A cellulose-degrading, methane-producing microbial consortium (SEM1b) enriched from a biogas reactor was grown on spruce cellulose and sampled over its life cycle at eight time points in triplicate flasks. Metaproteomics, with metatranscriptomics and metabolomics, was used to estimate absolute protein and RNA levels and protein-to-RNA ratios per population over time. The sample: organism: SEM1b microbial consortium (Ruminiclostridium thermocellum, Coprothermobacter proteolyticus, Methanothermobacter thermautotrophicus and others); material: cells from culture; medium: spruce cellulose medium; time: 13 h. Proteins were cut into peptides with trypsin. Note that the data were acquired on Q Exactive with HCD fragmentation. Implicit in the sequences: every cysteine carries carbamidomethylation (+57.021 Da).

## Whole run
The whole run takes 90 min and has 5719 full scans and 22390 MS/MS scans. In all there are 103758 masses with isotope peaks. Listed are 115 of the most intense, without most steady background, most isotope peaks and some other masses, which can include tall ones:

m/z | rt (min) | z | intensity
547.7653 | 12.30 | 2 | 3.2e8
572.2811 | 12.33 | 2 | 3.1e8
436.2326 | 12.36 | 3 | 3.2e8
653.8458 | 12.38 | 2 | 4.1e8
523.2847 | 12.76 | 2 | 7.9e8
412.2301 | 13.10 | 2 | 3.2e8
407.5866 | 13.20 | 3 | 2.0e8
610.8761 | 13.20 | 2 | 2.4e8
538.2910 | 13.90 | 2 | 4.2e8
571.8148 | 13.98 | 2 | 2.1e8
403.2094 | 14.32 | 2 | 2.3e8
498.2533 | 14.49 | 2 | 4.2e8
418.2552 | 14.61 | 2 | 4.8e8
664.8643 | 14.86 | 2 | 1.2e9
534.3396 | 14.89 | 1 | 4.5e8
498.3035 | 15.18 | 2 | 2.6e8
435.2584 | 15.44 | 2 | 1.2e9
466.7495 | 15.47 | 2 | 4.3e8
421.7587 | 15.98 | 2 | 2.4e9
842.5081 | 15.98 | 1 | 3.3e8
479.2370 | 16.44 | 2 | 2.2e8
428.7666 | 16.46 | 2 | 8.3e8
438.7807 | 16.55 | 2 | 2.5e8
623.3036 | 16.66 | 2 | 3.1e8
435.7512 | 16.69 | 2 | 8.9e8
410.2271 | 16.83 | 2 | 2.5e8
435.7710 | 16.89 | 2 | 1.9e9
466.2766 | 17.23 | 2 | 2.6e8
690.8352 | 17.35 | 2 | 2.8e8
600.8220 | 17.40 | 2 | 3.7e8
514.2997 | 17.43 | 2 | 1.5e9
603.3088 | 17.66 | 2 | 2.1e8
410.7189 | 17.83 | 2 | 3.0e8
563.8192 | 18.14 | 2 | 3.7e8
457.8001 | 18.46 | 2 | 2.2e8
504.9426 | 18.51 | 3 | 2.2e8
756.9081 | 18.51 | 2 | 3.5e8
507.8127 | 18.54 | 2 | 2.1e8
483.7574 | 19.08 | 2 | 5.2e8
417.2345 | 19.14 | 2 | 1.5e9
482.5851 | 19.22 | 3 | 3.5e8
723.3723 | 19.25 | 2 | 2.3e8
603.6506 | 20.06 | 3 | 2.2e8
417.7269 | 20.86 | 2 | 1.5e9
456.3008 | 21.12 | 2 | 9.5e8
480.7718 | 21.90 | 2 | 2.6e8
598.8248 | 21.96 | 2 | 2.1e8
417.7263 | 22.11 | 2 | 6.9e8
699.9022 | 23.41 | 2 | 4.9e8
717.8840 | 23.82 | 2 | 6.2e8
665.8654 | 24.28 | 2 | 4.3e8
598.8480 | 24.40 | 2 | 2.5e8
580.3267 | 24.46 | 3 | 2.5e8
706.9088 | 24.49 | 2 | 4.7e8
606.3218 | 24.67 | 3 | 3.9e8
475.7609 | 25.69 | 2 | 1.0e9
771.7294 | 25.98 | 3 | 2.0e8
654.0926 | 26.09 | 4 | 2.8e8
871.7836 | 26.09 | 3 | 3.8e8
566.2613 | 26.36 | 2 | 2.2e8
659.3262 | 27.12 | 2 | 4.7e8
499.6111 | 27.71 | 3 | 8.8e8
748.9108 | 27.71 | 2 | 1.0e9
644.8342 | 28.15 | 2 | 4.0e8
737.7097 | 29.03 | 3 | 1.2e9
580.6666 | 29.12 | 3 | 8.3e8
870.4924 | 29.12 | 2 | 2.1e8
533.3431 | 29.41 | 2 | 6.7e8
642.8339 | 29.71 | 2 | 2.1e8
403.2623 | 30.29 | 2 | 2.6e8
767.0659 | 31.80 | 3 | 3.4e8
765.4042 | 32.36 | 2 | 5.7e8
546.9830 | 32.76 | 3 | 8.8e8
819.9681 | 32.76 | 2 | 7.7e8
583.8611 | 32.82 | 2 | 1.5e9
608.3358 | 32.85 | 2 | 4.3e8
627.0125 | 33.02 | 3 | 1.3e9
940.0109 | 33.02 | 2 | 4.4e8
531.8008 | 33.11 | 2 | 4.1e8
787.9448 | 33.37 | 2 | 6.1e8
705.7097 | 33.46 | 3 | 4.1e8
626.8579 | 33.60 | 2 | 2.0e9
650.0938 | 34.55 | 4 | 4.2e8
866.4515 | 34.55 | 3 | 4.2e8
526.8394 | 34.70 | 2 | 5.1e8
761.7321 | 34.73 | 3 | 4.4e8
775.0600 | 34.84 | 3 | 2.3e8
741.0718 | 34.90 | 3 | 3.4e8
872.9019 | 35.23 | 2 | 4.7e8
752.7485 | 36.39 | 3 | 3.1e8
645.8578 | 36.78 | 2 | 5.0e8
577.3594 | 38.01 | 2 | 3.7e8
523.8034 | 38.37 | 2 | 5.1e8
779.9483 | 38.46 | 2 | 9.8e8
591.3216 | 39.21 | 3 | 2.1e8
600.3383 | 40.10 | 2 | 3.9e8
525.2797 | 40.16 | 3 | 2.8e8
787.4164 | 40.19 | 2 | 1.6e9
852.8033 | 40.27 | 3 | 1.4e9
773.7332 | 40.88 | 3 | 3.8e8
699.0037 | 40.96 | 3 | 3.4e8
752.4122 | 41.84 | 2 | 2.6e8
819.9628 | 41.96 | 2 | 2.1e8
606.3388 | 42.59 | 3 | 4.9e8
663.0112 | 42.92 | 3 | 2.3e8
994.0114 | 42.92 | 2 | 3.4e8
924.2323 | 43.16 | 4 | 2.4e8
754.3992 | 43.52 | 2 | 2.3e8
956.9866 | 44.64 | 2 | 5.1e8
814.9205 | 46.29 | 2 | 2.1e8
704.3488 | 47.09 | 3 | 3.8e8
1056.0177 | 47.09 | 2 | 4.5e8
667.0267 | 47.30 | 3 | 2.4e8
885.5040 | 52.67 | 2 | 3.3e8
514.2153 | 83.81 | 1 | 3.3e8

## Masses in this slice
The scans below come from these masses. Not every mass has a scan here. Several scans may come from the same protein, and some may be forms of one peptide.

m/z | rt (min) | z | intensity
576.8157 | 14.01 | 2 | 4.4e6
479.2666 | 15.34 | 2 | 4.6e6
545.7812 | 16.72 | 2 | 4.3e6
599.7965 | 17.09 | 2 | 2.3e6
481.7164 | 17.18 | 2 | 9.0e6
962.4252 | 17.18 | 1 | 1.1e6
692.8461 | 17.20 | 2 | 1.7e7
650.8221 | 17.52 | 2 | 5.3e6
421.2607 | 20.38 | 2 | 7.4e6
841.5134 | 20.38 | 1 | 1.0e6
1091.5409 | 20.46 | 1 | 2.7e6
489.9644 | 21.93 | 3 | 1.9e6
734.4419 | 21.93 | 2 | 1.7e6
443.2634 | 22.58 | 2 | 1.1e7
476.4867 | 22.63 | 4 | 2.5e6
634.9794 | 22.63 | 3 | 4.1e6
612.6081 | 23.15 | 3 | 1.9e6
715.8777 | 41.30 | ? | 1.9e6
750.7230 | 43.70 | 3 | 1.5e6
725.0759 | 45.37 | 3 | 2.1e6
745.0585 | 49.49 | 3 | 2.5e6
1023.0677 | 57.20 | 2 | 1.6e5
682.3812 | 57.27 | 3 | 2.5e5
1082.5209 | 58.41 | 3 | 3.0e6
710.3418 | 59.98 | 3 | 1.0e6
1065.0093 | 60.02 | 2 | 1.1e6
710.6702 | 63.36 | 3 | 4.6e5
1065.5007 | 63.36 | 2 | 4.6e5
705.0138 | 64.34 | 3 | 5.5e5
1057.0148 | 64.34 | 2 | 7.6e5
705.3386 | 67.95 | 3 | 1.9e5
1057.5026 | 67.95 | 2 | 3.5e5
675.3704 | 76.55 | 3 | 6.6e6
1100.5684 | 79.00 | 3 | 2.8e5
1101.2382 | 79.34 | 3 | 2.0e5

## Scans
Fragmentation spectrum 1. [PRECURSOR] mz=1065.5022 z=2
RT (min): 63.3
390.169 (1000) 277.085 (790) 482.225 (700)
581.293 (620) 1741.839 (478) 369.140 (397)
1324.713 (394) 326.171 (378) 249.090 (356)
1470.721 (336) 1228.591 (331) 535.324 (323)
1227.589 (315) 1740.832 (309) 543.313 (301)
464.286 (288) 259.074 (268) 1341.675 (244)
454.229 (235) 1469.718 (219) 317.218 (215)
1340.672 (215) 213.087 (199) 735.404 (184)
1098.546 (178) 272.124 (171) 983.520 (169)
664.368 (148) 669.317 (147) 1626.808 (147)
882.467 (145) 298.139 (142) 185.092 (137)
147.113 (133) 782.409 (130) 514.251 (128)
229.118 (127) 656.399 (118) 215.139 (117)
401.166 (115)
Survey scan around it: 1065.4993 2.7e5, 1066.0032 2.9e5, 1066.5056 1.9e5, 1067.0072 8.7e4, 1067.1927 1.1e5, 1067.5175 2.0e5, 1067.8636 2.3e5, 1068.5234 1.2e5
Annotated peaks: 147.11 y1 | 317.22 y3 | 464.29 y4 | 535.32 y5 | 664.37 y6 | 735.40 y7 | 882.47 y8 | 983.52 y9 | 1098.55 y10 | 1227.59 y11 | 1340.67 y12 | 1469.72 y13 | 1740.83 y16 | 277.09 b2 | 390.17 b3 | 213.09 b2-CH4SO | 259.07 b2-H2O | 326.17 b3-CH4SO | 249.09 a2 | 229.12 int IN[+0.9840] | 272.12 int N[+0.9840]GV | 401.17 int N[+0.9840]GVE | 1228.59 y11 isotope | 1341.68 y12 isotope | 1470.72 y13 isotope | 1741.84 y16 isotope
Peptide call: M[+15.9949]EIN[+0.9840]GVEIEDTFAEAFGIK (prob. 85%)
Source protein: Formylmethanofuran--tetrahydromethanopterin formyltransferase (ftr, P21348, Methanothermobacter thermautotrophicus)

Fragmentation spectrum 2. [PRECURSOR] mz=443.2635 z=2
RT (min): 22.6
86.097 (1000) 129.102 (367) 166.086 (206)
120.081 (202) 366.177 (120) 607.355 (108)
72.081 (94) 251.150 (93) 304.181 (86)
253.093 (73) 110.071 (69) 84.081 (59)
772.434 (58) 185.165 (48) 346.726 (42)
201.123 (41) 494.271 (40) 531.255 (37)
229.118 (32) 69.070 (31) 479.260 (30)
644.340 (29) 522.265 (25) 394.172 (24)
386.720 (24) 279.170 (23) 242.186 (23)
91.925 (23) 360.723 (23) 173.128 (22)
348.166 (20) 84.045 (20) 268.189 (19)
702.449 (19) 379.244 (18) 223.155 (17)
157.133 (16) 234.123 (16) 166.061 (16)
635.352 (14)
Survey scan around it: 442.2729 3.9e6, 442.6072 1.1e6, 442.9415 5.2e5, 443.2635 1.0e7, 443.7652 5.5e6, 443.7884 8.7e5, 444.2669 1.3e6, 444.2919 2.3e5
Annotated peaks: 166.09 y1 | 279.17 y2 | 531.26 y4 | 644.34 y5 | 772.43 y6 | 386.72 y6++ | 242.19 b2 | 607.36 b5 | 304.18 b5++ | 360.72 b6++ | 201.12 int DL-CO | 223.16 int LH-CO | 229.12 int DL | 251.15 int LH | 253.09 int HD | 366.18 int LHD | 379.24 int KLH | 479.26 int LHDL | 494.27 int KLHD | 84.08 Imm-K-NH3 | 86.10 Imm-L/I | 110.07 Imm-H | 120.08 Imm-F
Peptide call: IKLHDLF (prob. 60%)
Source protein: Formylmethanofuran--tetrahydromethanopterin formyltransferase (ftr, P21348, Methanothermobacter thermautotrophicus), if the peptide is right

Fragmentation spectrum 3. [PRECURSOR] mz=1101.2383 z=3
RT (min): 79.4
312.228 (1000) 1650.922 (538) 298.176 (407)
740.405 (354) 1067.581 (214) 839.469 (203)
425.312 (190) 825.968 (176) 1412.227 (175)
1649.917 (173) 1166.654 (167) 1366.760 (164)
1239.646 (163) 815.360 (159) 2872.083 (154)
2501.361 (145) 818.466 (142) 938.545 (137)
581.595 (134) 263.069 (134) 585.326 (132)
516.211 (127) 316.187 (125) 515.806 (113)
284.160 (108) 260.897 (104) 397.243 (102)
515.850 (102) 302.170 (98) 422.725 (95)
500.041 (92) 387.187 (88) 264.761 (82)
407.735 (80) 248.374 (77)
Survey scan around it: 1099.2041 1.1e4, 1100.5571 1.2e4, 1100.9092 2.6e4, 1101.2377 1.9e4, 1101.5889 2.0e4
Annotated peaks: 740.41 y6 | 839.47 y7 | 938.55 y8 | 1067.58 y9 | 1166.65 y10 | 1366.76 y12 | 1649.92 y15 | 316.19 b3 | 298.18 b3-H2O | 397.24 b4-H2O | 585.33 b6-H2O | 284.16 int PVS | 302.17 int TVT | 1650.92 y15 isotope
Peptide call: TITVTSSEIM[+15.9949]EALEEPVSSIVEVVHSVLER as its M+2 isotope (prob. 90%)
Source protein: Cell shape-determining protein MreB (mreB, A3DIP0, Acetivibrio thermocellus)

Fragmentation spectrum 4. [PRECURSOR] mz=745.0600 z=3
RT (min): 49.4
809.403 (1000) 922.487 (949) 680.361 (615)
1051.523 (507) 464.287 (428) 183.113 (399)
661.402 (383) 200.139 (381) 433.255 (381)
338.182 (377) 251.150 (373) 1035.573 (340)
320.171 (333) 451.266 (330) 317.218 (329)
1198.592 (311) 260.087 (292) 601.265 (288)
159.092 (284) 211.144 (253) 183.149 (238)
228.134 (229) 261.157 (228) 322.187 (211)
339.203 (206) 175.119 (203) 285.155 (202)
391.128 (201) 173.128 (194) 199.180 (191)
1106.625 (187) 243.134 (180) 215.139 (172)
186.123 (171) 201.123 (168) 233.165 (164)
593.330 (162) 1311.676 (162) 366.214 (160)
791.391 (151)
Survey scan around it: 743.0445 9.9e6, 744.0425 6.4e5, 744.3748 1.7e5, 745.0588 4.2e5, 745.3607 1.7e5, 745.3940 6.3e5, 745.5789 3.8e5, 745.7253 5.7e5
Annotated peaks: 317.22 y3 | 464.29 y4 | 593.33 y5 | 680.36 y6 | 809.40 y7 | 922.49 y8 | 1035.57 y9 | 251.15 b2 | 338.18 b3 | 451.27 b4 | 661.40 b6 | 1051.52 b10 | 1198.59 b11 | 1311.68 b12 | 791.39 y7-H2O | 320.17 b3-H2O | 433.26 b4-H2O | 173.13 int SI-CO | 183.11 int SI-H2O | 183.15 int IP-CO | 201.12 int SI | 211.14 int IP | 215.14 int IE-CO | 243.13 int IE | 260.09 int SGD | 391.13 int MSGD | 601.27 int PIMSGD
Peptide call: IHSIPIMSGDFLIESEFGIK (prob. 99%)
Source protein: Formylmethanofuran--tetrahydromethanopterin formyltransferase (ftr, P21348, Methanothermobacter thermautotrophicus)

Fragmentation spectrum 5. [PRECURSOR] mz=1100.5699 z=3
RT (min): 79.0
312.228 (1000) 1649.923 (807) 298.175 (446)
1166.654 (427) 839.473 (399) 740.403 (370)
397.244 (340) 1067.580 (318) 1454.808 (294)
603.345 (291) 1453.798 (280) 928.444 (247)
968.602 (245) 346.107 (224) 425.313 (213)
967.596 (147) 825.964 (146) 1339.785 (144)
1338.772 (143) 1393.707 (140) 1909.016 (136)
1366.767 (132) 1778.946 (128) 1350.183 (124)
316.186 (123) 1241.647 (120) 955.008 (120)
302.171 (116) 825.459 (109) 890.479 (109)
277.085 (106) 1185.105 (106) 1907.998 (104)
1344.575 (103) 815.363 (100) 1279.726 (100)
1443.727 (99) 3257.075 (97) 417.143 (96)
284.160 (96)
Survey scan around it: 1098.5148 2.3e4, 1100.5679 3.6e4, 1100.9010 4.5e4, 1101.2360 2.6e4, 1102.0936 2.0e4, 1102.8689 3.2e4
Annotated peaks: 302.17 y5++ | 740.40 y6 | 839.47 y7 | 1067.58 y9 | 1166.65 y10 | 1279.73 y11 | 1366.77 y12 | 1453.80 y13 | 1649.92 y15 | 825.46 y15++ | 1778.95 y16 | 1908.00 y17 | 316.19 b3 | 603.35 b6 | 298.18 b3-H2O | 397.24 b4-H2O | 277.09 int M[+15.9949]E | 284.16 int PVS | 825.96 y15++ isotope | 1454.81 y13 isotope | 1909.02 y17 isotope
Peptide call: TITVTSSEIM[+15.9949]EALEEPVSSIVEVVHSVLER (prob. 90%)
Source protein: Cell shape-determining protein MreB (mreB, A3DIP0, Acetivibrio thermocellus)

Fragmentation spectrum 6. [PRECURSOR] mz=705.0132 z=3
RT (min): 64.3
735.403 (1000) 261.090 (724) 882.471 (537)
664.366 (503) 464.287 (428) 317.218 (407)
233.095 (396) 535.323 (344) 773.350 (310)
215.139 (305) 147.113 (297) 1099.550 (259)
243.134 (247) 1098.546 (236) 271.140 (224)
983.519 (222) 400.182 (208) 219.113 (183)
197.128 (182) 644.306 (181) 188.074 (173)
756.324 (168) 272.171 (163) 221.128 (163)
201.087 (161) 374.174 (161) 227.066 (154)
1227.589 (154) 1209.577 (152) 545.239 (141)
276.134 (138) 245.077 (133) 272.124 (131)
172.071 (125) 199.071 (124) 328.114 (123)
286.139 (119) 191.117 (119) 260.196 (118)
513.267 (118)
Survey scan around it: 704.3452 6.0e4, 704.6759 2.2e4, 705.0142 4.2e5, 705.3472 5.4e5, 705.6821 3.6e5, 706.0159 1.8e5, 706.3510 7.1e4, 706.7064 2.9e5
Relative to scan 1, the neutral mass is about 16.97 Da lighter. The peaks in common include that scan's y4, y5, y6, y7, y8, y9, y10 and y11.
Annotated peaks: 147.11 y1 | 260.20 y2 | 317.22 y3 | 464.29 y4 | 535.32 y5 | 664.37 y6 | 735.40 y7 | 882.47 y8 | 983.52 y9 | 1098.55 y10 | 1227.59 y11 | 261.09 b2 | 374.17 b3 | 545.24 b5 | 644.31 b6 | 773.35 b7 | 1209.58 y11-H2O | 756.32 b7-NH3 | 233.10 a2 | 172.07 int NG | 191.12 int FA-CO | 201.09 int AE | 215.14 int EI-CO | 219.11 int FA | 227.07 int ED-H2O | 243.13 int EI | 245.08 int ED | 271.14 int NGV | 272.12 int AEA | 276.13 int AFG | 286.14 int GVE | 400.18 int NGVE | 1099.55 y10 isotope
Peptide call: MEINGVEIEDTFAEAFGIK (prob. 99%)
Source protein: Formylmethanofuran--tetrahydromethanopterin formyltransferase (ftr, P21348, Methanothermobacter thermautotrophicus)

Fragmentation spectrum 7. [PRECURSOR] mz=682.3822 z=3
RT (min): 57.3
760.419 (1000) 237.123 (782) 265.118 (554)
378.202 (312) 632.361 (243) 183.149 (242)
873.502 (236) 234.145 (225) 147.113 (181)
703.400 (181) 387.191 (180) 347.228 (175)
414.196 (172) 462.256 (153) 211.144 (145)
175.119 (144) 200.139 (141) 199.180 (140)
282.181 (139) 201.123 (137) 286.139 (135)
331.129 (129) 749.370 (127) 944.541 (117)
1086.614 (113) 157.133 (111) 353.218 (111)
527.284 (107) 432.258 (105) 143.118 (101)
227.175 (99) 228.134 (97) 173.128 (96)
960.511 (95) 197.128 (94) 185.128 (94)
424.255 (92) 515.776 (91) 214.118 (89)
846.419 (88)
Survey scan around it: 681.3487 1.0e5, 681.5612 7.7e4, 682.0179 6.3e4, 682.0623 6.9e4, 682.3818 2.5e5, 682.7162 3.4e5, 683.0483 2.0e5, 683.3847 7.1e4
Annotated peaks: 147.11 y1 | 234.15 y2 | 347.23 y3 | 462.26 y4 | 632.36 y6 | 703.40 y7 | 760.42 y8 | 873.50 y9 | 944.54 y10 | 1086.61 y12 | 265.12 b2 | 378.20 b3 | 749.37 b6 | 846.42 b7 | 237.12 a2 | 157.13 int IA-CO | 173.13 int IS-CO | 183.15 int PI-CO | 185.13 int IA | 199.18 int LI-CO | 201.12 int IS | 211.14 int PI | 214.12 int AAA | 227.18 int LI | 282.18 int PIA | 286.14 int GID | 353.22 int PIAA | 424.26 int PIAAA
Peptide call: TYLIEEPIAAAIGAGIDISK (prob. 85%)
Source protein: Cell shape-determining protein MreB (mreB, A3DIP0, Acetivibrio thermocellus)

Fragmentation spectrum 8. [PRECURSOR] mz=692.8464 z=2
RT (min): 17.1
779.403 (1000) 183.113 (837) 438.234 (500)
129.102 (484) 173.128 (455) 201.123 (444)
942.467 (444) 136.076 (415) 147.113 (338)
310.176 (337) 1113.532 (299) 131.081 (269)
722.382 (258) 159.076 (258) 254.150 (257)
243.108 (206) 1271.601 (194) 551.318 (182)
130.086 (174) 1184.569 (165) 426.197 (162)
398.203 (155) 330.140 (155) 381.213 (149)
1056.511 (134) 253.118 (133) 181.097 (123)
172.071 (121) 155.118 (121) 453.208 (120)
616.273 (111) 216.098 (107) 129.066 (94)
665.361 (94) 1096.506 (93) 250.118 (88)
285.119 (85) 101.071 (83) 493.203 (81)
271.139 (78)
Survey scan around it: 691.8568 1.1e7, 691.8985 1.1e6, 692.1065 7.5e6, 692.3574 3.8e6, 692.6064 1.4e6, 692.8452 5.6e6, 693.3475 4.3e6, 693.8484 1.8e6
Annotated peaks: 147.11 y1 | 310.18 y2 | 381.21 y3 | 438.23 y4 | 551.32 y5 | 665.36 y6 | 722.38 y7 | 779.40 y8 | 942.47 y9 | 1056.51 y10 | 1113.53 y11 | 1184.57 y12 | 1271.60 y13 | 201.12 b2 | 129.10 y1-H2O | 130.09 y1-NH3 | 1096.51 y11-NH3 | 183.11 b2-H2O | 254.15 b3-H2O | 426.20 b5-NH3 | 173.13 a2 | 101.07 int AG-CO | 129.07 int AG | 131.08 int SA-CO | 159.08 int SA | 172.07 int GN | 216.10 int SAG | 243.11 int AGN | 330.14 int SAGN | 136.08 Imm-Y
Peptide call: ISAGNYGGNLGAYK (prob. 99%)
Source protein: Formylmethanofuran--tetrahydromethanopterin formyltransferase (ftr, P21348, Methanothermobacter thermautotrophicus)

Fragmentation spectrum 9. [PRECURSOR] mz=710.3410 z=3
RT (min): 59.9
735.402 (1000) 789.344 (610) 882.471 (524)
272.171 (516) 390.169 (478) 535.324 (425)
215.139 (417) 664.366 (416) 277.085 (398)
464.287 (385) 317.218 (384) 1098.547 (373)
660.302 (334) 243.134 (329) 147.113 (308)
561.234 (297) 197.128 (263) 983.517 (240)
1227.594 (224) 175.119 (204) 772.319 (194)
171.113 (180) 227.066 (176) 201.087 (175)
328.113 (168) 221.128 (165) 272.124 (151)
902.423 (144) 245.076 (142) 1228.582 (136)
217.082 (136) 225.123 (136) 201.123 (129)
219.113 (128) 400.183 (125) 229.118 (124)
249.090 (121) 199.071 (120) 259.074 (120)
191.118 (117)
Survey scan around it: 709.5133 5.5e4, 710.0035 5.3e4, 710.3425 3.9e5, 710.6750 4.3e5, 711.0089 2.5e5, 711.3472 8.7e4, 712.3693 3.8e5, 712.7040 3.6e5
Against scan 1, the neutral mass is about 0.99 Da lighter. Shared peaks include scan 1's y4, y5, y6, y7, y8, y9, y10 and y11.
Annotated peaks: 147.11 y1 | 317.22 y3 | 464.29 y4 | 535.32 y5 | 664.37 y6 | 735.40 y7 | 882.47 y8 | 983.52 y9 | 1098.55 y10 | 1227.59 y11 | 277.09 b2 | 390.17 b3 | 561.23 b5 | 660.30 b6 | 789.34 b7 | 902.42 b8 | 259.07 b2-H2O | 772.32 b7-NH3 | 249.09 a2 | 171.11 int GI | 191.12 int FA-CO | 199.07 int DT-H2O | 201.09 int AE | 201.12 int VE-CO | 215.14 int EI-CO | 217.08 int DT | 219.11 int FA | 225.12 int EI-H2O | 227.07 int ED-H2O | 229.12 int VE | 243.13 int EI | 245.08 int ED | 272.12 int AEA | 400.18 int NGVE
Peptide call: M[+15.9949]EINGVEIEDTFAEAFGIK (prob. 99%)
Source protein: Formylmethanofuran--tetrahydromethanopterin formyltransferase (ftr, P21348, Methanothermobacter thermautotrophicus)

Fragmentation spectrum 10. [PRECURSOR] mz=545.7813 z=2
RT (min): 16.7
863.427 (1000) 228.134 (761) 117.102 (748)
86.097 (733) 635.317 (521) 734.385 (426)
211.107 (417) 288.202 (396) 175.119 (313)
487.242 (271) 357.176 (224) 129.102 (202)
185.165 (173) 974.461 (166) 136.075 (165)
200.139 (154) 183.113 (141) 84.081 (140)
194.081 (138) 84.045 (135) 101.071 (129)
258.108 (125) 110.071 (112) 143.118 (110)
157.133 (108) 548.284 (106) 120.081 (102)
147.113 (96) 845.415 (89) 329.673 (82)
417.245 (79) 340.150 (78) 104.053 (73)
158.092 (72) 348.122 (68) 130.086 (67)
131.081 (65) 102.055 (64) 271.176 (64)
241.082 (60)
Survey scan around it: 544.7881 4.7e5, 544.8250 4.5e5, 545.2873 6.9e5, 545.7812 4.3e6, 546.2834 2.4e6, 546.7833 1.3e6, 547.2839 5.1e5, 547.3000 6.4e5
Annotated peaks: 175.12 y1 | 288.20 y2 | 417.25 y3 | 548.28 y4 | 635.32 y5 | 734.39 y6 | 863.43 y7 | 228.13 b2 | 357.18 b3 | 158.09 y1-NH3 | 271.18 y2-NH3 | 845.42 y7-H2O | 974.46 y8-NH3 | 487.24 y8-H2O++ | 211.11 b2-NH3 | 340.15 b3-NH3 | 200.14 a2 | 258.11 int QE | 348.12 int SME | 84.05 Imm-E-H2O | 86.10 Imm-L/I | 101.07 Imm-Q | 102.06 Imm-E | 104.05 Imm-M
Peptide call: VQEVSMEIR (prob. 99%)
Source protein: Cell shape-determining protein MreB (mreB, A3DIP0, Acetivibrio thermocellus)

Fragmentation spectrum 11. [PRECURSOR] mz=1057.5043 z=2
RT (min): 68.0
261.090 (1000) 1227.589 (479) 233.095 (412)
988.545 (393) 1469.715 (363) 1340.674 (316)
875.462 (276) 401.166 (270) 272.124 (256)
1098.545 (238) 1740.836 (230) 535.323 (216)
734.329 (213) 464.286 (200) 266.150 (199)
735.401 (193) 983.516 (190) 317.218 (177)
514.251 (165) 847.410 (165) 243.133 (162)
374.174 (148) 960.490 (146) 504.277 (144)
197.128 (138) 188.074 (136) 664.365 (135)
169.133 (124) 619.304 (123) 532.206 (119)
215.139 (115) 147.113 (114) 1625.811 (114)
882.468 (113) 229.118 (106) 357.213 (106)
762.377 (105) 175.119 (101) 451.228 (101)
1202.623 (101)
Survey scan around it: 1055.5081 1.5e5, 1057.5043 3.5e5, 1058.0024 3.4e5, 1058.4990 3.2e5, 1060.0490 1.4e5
Against scan 6, the neutral mass is about 0.98 Da heavier. Shared peaks include scan 6's y4, y5, y6, y7, y8, y9, y10 and y11.
Annotated peaks: 147.11 y1 | 317.22 y3 | 464.29 y4 | 535.32 y5 | 664.37 y6 | 735.40 y7 | 882.47 y8 | 983.52 y9 | 1098.55 y10 | 1227.59 y11 | 1340.67 y12 | 1469.72 y13 | 1625.81 y15 | 1740.84 y16 | 261.09 b2 | 374.17 b3 | 233.10 a2 | 215.14 int EI-CO | 229.12 int IN[+0.9840] | 243.13 int EI | 272.12 int N[+0.9840]GV | 401.17 int N[+0.9840]GVE
Peptide call: MEIN[+0.9840]GVEIEDTFAEAFGIK (prob. 99%)
Source protein: Formylmethanofuran--tetrahydromethanopterin formyltransferase (ftr, P21348, Methanothermobacter thermautotrophicus)

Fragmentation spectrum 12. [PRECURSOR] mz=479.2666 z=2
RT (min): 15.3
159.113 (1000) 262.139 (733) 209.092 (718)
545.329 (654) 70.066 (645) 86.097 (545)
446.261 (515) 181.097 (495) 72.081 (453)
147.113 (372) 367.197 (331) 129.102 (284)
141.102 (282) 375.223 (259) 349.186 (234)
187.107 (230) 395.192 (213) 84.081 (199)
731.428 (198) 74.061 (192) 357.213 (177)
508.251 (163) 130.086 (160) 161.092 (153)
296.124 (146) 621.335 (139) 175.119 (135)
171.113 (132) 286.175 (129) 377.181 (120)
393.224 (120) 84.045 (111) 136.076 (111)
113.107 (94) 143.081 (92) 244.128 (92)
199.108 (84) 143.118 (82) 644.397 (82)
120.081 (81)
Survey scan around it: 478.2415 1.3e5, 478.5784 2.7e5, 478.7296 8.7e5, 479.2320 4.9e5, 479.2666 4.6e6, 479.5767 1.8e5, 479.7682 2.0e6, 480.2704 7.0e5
Annotated peaks: 147.11 y1 | 262.14 y2 | 375.22 y3 | 446.26 y4 | 545.33 y5 | 644.40 y6 | 731.43 y7 | 129.10 y1-H2O | 130.09 y1-NH3 | 244.13 y2-H2O | 357.21 y3-H2O | 209.09 b2-H2O | 296.12 b3-H2O | 395.19 b4-H2O | 199.11 a2 | 143.12 int VA-CO | 159.11 int SV-CO | 171.11 int VA | 187.11 int SV | 286.18 int SVV | 70.07 Imm-P | 72.08 Imm-V | 84.05 Imm-E-H2O | 84.08 Imm-K-NH3 | 86.10 Imm-L/I
Peptide call: EPSVVAIDK (prob. 99%)
Source protein: Cell shape-determining protein MreB (mreB, A3DIP0, Acetivibrio thermocellus)

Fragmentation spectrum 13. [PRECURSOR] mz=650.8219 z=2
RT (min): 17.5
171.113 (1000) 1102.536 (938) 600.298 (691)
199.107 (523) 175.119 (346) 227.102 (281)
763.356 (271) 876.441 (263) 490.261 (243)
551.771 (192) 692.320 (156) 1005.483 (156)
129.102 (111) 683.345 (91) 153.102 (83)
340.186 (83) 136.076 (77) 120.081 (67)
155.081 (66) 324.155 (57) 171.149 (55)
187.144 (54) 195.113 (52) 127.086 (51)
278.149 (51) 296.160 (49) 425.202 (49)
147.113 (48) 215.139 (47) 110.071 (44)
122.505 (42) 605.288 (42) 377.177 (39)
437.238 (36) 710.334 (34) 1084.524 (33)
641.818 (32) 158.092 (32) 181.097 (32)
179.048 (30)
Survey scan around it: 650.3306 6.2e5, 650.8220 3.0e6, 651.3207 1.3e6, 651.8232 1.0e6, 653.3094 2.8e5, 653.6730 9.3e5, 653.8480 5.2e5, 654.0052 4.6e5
Annotated peaks: 175.12 y1 | 377.18 y3 | 490.26 y4 | 605.29 y5 | 692.32 y6 | 763.36 y7 | 876.44 y8 | 1005.48 y9 | 1102.54 y10 | 551.77 y10++ | 600.30 y11++ | 199.11 b2 | 296.16 b3 | 425.20 b4 | 158.09 y1-NH3 | 1084.52 y10-H2O | 181.10 b2-H2O | 278.15 b3-H2O | 171.11 a2 | 641.82 parent-H2O++ | 195.11 int PP | 227.10 int PE | 324.16 int PPE | 340.19 int PEL | 437.24 int PPEL
Peptide call: TPPELASDISDR (prob. 98%)
Source protein: Cell shape-determining protein MreB (mreB, A3DIP0, Acetivibrio thermocellus)

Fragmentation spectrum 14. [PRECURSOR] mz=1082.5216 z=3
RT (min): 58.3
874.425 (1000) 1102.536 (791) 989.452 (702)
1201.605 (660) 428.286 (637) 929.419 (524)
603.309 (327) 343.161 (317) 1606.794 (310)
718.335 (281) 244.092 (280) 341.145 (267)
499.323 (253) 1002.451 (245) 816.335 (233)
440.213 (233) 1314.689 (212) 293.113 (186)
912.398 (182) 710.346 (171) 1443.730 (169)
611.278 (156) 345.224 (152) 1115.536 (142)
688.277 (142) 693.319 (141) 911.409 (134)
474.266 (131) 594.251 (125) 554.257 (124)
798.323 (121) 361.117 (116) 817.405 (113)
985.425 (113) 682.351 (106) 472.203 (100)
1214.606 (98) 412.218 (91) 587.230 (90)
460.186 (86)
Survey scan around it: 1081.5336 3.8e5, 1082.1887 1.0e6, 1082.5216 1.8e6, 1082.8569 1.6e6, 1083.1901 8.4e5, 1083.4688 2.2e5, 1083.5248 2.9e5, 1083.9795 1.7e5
Annotated peaks: 345.22 y3 | 474.27 y4 | 603.31 y5 | 718.34 y6 | 817.41 y7 | 874.43 y8 | 989.45 y9 | 1102.54 y10 | 1201.61 y11 | 1314.69 y12 | 1443.73 y13 | 1606.79 y14 | 244.09 b2 | 343.16 b3 | 472.20 b4 | 587.23 b5 | 688.28 b6 | 816.34 b7 | 929.42 b8 | 798.32 b7-H2O | 911.41 b8-H2O | 912.40 b8-NH3 | 293.11 int YE | 341.15 int PEN | 440.21 int PENV | 554.26 int PENVN | 611.28 int PENVNG
Peptide call: NEVEDTQIPENVNGVYEIVIDGVDEEAVR as its M+1 isotope (prob. 90%)

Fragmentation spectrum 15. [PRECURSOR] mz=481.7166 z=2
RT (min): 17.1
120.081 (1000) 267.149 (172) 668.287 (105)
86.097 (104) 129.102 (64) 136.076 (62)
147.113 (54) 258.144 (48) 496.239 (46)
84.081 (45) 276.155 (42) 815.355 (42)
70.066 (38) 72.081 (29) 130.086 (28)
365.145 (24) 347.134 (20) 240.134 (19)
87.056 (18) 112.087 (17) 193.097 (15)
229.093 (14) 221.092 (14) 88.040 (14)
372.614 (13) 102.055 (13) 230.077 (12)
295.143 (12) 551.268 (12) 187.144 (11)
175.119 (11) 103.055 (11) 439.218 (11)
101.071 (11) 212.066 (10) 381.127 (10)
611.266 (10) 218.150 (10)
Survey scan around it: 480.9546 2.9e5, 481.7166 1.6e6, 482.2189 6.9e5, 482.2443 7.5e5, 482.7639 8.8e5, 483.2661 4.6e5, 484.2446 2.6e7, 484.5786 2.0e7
Annotated peaks: 147.11 y1 | 276.16 y2 | 439.22 y3 | 496.24 y4 | 611.27 y5 | 668.29 y6 | 815.36 y7 | 295.14 b2 | 129.10 y1-H2O | 130.09 y1-NH3 | 258.14 y2-H2O | 267.15 a2 | 193.10 int GY-CO | 221.09 int GY | 230.08 int GDG | 84.08 Imm-K-NH3 | 88.04 Imm-D | 102.06 Imm-E | 120.08 Imm-F | 136.08 Imm-Y
Peptide call: FFGDGYEK (prob. 99%)
Source protein: Formylmethanofuran--tetrahydromethanopterin formyltransferase (ftr, P21348, Methanothermobacter thermautotrophicus)

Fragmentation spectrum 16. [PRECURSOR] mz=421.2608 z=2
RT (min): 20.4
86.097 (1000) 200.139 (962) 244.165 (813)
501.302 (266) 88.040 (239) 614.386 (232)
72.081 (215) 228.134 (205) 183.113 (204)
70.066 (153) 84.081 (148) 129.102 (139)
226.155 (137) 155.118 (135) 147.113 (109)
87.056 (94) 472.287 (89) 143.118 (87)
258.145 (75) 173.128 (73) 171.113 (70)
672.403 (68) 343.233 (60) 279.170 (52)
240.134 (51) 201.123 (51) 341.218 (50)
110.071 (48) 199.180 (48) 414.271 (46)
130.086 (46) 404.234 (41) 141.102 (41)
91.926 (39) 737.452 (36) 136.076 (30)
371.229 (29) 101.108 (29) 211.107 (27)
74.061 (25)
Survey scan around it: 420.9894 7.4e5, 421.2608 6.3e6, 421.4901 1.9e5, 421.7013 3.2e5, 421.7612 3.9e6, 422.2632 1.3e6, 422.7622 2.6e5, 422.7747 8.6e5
Annotated peaks: 147.11 y1 | 244.17 y2 | 414.27 y4 | 501.30 y5 | 614.39 y6 | 228.13 b2 | 341.22 b3 | 129.10 y1-H2O | 130.09 y1-NH3 | 226.16 y2-H2O | 211.11 b2-NH3 | 87.06 a1 | 200.14 a2 | 143.12 int GL-CO | 171.11 int GL | 173.13 int IS-CO | 183.11 int IS-H2O | 201.12 int IS | 240.13 int ISG-H2O | 258.15 int ISG | 371.23 int LISG | 70.07 Imm-P | 84.08 Imm-K-NH3 | 86.10 Imm-L/I | 101.11 Imm-K
Peptide call: NLISGLPK (prob. 99%)
Source protein: Cell shape-determining protein MreB (mreB, A3DIP0, Acetivibrio thermocellus)

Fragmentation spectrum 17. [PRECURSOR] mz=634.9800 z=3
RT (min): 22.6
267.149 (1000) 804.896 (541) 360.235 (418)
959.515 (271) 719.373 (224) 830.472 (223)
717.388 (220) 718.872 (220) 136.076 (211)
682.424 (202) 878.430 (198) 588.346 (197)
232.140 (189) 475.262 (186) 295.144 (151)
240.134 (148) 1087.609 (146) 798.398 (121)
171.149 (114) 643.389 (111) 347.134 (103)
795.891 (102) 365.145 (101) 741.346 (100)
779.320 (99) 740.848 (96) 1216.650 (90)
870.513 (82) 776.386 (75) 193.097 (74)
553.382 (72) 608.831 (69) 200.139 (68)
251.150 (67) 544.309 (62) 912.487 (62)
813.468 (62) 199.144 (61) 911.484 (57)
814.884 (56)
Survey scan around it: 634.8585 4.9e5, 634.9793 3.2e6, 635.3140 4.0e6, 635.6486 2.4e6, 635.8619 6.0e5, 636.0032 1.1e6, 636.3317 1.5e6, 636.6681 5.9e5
Compared with scan 15, this peptide measures about 940.50 Da heavier. Shared peaks include that scan's b2. Shifted by that mass: scan 15's y1 to 1087.61 (y9 here), y2 to 1216.65 (y10 here).
Annotated peaks: 360.24 y3 | 475.26 y4 | 588.35 y5 | 717.39 y6 | 830.47 y7 | 959.52 y8 | 1087.61 y9 | 544.31 y9++ | 1216.65 y10 | 608.83 y10++ | 718.87 y12++ | 776.39 y13++ | 804.90 y14++ | 878.43 y15++ | 295.14 b2 | 795.89 y14-H2O++ | 267.15 a2 | 136.08 Imm-Y | 719.37 y12++ isotope
Peptide call: FFGDGYEKELEIDGRK (prob. 99%)
Source protein: Formylmethanofuran--tetrahydromethanopterin formyltransferase (ftr, P21348, Methanothermobacter thermautotrophicus)

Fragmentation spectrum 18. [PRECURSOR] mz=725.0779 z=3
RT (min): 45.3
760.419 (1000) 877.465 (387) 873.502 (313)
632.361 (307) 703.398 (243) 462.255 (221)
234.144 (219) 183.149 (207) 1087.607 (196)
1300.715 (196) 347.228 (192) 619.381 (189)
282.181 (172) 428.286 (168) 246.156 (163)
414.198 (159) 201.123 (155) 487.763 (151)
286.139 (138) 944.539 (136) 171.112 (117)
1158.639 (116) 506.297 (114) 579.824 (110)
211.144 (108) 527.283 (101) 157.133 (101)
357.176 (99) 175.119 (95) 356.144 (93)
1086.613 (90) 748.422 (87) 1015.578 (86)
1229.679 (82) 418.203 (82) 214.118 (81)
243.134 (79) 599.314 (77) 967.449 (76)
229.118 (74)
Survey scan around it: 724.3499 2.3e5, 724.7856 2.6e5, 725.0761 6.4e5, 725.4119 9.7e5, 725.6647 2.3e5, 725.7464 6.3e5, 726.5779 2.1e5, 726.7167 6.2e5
Against scan 7, the neutral mass is about 128.09 Da heavier. Recurring here: that scan's y3, y4, y6, y7, y8, y9, y10 and y12. Moved by the same mass: that scan's b3 to 506.30 (b4 here), b6 to 877.47 (b7 here).
Annotated peaks: 234.14 y2 | 347.23 y3 | 462.26 y4 | 632.36 y6 | 703.40 y7 | 760.42 y8 | 873.50 y9 | 944.54 y10 | 1015.58 y11 | 1086.61 y12 | 506.30 b4 | 619.38 b5 | 748.42 b6 | 877.47 b7 | 487.76 b8++ | 1087.61 b9 | 1158.64 b10 | 579.82 b10++ | 1229.68 b11 | 1300.72 b12 | 171.11 int IG | 183.15 int PI-CO | 201.12 int IS | 211.14 int PI | 214.12 int AAA | 229.12 int ID | 243.13 int IE | 282.18 int PIA | 286.14 int GID | 356.14 int EEP | 357.18 int AGID
Peptide call: KTYLIEEPIAAAIGAGIDISK (prob. 99%)
Source protein: Cell shape-determining protein MreB (mreB, A3DIP0, Acetivibrio thermocellus)

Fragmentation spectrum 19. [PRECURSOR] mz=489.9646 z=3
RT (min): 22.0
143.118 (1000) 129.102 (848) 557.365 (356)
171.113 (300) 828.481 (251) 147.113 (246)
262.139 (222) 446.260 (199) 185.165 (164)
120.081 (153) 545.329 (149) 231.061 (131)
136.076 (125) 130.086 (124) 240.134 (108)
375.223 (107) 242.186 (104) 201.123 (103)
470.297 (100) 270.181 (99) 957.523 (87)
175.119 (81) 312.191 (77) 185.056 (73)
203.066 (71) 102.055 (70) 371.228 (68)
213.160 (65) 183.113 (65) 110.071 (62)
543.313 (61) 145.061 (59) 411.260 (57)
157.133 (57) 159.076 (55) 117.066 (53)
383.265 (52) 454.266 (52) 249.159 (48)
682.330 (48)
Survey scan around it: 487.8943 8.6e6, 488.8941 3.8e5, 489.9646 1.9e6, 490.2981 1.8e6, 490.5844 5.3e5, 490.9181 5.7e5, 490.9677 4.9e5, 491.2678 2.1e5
Relative to scan 12, this peptide measures about 510.35 Da heavier. Recurring here: scan 12's y1, y2, y3, y4 and y5.
Annotated peaks: 147.11 y1 | 262.14 y2 | 375.22 y3 | 446.26 y4 | 545.33 y5 | 828.48 y8 | 957.52 y9 | 543.31 y10++ | 171.11 b2 | 270.18 b3 | 383.27 b4 | 129.10 y1-H2O | 130.09 y1-NH3 | 312.19 b6-NH3++ | 143.12 a2 | 242.19 a3 | 185.17 int IV-CO | 213.16 int IV | 371.23 int LKE | 454.27 int PSVVA | 470.30 int VLKE | 102.06 Imm-E
Peptide call: GIVLKEPSVVAIDK (prob. 99%)
Source protein: Cell shape-determining protein MreB (mreB, A3DIP0, Acetivibrio thermocellus)

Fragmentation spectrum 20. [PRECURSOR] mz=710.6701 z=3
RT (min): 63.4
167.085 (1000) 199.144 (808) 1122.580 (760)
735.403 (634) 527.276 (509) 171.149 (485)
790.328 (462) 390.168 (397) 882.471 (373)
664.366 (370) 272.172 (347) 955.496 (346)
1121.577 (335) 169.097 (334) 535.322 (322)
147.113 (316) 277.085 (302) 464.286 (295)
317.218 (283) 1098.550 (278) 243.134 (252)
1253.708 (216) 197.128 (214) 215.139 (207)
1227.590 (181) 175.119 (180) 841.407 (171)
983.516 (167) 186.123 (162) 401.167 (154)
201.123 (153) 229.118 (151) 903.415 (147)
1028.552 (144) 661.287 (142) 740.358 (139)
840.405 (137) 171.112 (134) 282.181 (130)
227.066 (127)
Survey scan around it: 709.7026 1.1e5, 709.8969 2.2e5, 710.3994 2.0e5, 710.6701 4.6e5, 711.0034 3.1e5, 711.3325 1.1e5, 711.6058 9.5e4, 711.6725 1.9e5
The same neutral mass as scan 1, at another charge and at about the same time. The peaks in common include scan 1's y4, y5, y6, y7, y8, y9, y10 and y11.
Annotated peaks: 147.11 y1 | 317.22 y3 | 464.29 y4 | 535.32 y5 | 664.37 y6 | 735.40 y7 | 882.47 y8 | 983.52 y9 | 1098.55 y10 | 1227.59 y11 | 277.09 b2 | 390.17 b3 | 661.29 b6 | 790.33 b7 | 903.42 b8 | 401.17 int N[+0.9840]GVE
Peptide call: M[+15.9949]EIN[+0.9840]GVEIEDTFAEAFGIK (prob. 95%)
Source protein: Formylmethanofuran--tetrahydromethanopterin formyltransferase (ftr, P21348, Methanothermobacter thermautotrophicus)

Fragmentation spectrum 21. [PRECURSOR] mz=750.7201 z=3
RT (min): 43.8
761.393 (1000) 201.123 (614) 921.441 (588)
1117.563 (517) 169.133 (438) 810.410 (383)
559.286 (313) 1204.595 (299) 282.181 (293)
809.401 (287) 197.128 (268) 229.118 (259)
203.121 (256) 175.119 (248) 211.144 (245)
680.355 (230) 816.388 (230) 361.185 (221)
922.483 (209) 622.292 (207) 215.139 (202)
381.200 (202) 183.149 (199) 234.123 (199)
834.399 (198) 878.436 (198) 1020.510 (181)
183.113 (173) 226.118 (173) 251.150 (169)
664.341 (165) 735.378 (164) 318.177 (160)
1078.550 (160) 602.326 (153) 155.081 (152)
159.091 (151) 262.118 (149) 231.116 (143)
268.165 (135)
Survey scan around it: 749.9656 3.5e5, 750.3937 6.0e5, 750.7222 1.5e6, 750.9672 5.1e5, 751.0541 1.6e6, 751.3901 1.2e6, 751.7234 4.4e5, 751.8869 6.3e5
Annotated peaks: 680.36 y6 | 809.40 y7 | 922.48 y8 | 251.15 b2 | 664.34 b12++ | 810.41 y7 isotope
Peptide call: IHSIPIM[+15.9949]SGDFLIESEFGIK as its M+1 isotope (prob. 60%)
Source protein: Formylmethanofuran--tetrahydromethanopterin formyltransferase (ftr, P21348, Methanothermobacter thermautotrophicus), if the peptide is right

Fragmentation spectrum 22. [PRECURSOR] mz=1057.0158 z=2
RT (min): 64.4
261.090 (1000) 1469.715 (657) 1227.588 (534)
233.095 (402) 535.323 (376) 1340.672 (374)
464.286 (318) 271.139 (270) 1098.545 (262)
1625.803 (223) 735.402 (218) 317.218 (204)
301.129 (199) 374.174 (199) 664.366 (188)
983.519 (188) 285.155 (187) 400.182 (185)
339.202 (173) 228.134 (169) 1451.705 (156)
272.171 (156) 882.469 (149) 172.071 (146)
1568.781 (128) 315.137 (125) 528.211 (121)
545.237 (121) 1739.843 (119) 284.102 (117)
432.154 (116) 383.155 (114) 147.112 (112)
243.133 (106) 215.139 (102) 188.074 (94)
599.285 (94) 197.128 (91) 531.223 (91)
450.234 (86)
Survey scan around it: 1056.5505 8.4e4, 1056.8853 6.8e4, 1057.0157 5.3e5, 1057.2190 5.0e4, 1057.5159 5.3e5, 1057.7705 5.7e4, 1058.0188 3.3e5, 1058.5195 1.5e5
Same neutral mass as scan 6, in a different charge state and at about the same time. The peaks in common include scan 6's y4, y5, y6, y7, y8, y9, y10 and y11.
Annotated peaks: 147.11 y1 | 317.22 y3 | 464.29 y4 | 535.32 y5 | 664.37 y6 | 735.40 y7 | 882.47 y8 | 983.52 y9 | 1098.55 y10 | 1227.59 y11 | 1340.67 y12 | 1469.72 y13 | 1568.78 y14 | 1625.80 y15 | 1739.84 y16 | 261.09 b2 | 374.17 b3 | 545.24 b5 | 1451.71 y13-H2O | 528.21 b5-NH3 | 233.10 a2 | 172.07 int NG | 215.14 int EI-CO | 228.13 int IN | 243.13 int EI | 271.14 int NGV | 285.16 int ING | 400.18 int NGVE
Peptide call: MEINGVEIEDTFAEAFGIK (prob. 99%)
Source protein: Formylmethanofuran--tetrahydromethanopterin formyltransferase (ftr, P21348, Methanothermobacter thermautotrophicus)

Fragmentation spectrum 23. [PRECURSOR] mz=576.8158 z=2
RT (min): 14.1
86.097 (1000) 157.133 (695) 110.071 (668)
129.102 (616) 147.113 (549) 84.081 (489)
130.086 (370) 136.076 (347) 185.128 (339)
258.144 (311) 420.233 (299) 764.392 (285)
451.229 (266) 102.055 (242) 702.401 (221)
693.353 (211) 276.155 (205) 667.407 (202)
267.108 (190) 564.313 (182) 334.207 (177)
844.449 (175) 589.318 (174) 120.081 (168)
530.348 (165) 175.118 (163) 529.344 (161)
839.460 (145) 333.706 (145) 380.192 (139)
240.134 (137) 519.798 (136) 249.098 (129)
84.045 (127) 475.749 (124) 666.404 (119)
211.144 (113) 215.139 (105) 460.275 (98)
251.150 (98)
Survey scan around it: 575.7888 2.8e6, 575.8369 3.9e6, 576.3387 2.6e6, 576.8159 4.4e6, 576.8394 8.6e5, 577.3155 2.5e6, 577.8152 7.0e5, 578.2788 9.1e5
Annotated peaks: 147.11 y1 | 276.16 y2 | 460.28 y4 | 589.32 y5 | 702.40 y6 | 839.46 y7 | 420.23 y7++ | 185.13 b2 | 451.23 b4 | 564.31 b5 | 693.35 b6 | 764.39 b7 | 129.10 y1-H2O | 130.09 y1-NH3 | 258.14 y2-H2O | 475.75 y8-H2O++ | 157.13 a2 | 249.10 int EH-H2O | 251.15 int HI | 267.11 int EH | 380.19 int LEH | 84.05 Imm-E-H2O | 84.08 Imm-K-NH3 | 86.10 Imm-L/I | 102.06 Imm-E | 110.07 Imm-H
Peptide call: ALEHIEAIEK (prob. 99%)
Source protein: Cell shape-determining protein MreB (mreB, A3DIP0, Acetivibrio thermocellus)

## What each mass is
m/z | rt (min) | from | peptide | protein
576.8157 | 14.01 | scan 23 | ALEHIEAIEK | mreB
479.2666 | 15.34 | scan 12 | EPSVVAIDK | mreB
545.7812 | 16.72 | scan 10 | VQEVSMEIR | mreB
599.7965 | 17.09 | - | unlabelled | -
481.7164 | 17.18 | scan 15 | FFGDGYEK | ftr
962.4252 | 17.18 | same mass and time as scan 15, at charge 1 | FFGDGYEK | ftr
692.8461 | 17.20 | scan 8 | ISAGNYGGNLGAYK | ftr
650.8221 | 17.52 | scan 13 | TPPELASDISDR | mreB
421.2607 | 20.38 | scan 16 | NLISGLPK | mreB
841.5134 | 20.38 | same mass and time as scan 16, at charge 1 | NLISGLPK | mreB
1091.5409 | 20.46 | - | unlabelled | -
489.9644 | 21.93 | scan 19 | GIVLKEPSVVAIDK | mreB
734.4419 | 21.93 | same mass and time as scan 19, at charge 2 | GIVLKEPSVVAIDK | mreB
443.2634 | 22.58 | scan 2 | IKLHDLF (uncertain) | ftr, if the peptide is right
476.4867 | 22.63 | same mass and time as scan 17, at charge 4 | FFGDGYEKELEIDGRK | ftr
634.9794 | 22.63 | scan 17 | FFGDGYEKELEIDGRK | ftr
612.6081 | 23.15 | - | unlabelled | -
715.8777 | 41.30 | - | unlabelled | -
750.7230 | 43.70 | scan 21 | IHSIPIM[+15.9949]SGDFLIESEFGIK as its M+1 isotope (uncertain) | ftr, if the peptide is right
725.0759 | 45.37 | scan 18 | KTYLIEEPIAAAIGAGIDISK | mreB
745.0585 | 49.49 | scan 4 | IHSIPIMSGDFLIESEFGIK | ftr
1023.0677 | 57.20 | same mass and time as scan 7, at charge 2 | TYLIEEPIAAAIGAGIDISK | mreB
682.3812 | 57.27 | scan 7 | TYLIEEPIAAAIGAGIDISK | mreB
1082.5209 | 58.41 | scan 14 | NEVEDTQIPENVNGVYEIVIDGVDEEAVR as its M+1 isotope | -
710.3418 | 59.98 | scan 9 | M[+15.9949]EINGVEIEDTFAEAFGIK | ftr
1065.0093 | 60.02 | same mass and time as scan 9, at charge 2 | M[+15.9949]EINGVEIEDTFAEAFGIK | ftr
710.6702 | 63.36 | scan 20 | M[+15.9949]EIN[+0.9840]GVEIEDTFAEAFGIK | ftr
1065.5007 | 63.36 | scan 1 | M[+15.9949]EIN[+0.9840]GVEIEDTFAEAFGIK | ftr
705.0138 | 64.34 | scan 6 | MEINGVEIEDTFAEAFGIK | ftr
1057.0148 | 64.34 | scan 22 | MEINGVEIEDTFAEAFGIK | ftr
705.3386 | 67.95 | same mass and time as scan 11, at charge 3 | MEIN[+0.9840]GVEIEDTFAEAFGIK | ftr
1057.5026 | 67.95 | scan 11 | MEIN[+0.9840]GVEIEDTFAEAFGIK | ftr
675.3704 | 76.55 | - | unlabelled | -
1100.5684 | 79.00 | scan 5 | TITVTSSEIM[+15.9949]EALEEPVSSIVEVVHSVLER | mreB
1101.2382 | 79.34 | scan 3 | TITVTSSEIM[+15.9949]EALEEPVSSIVEVVHSVLER as its M+2 isotope | mreB

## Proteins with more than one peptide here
- Scans 1, 4, 6, 8, 9, 11, 15, 17, 20 and 22: 5 peptides of Formylmethanofuran--tetrahydromethanopterin formyltransferase (ftr, P21348, Methanothermobacter thermautotrophicus). These scans cover residues 1-19, 123-158 and 277-290 of its 297 residues. Scans 2 and 21 may belong here too.
- Scans 3, 5, 7, 10, 12, 13, 16, 18, 19 and 23: 9 peptides of Cell shape-determining protein MreB (mreB, A3DIP0, Acetivibrio thermocellus). These scans cover residues 25-38, 129-149, 221-229, 232-281 and 324-333 of its 344 residues.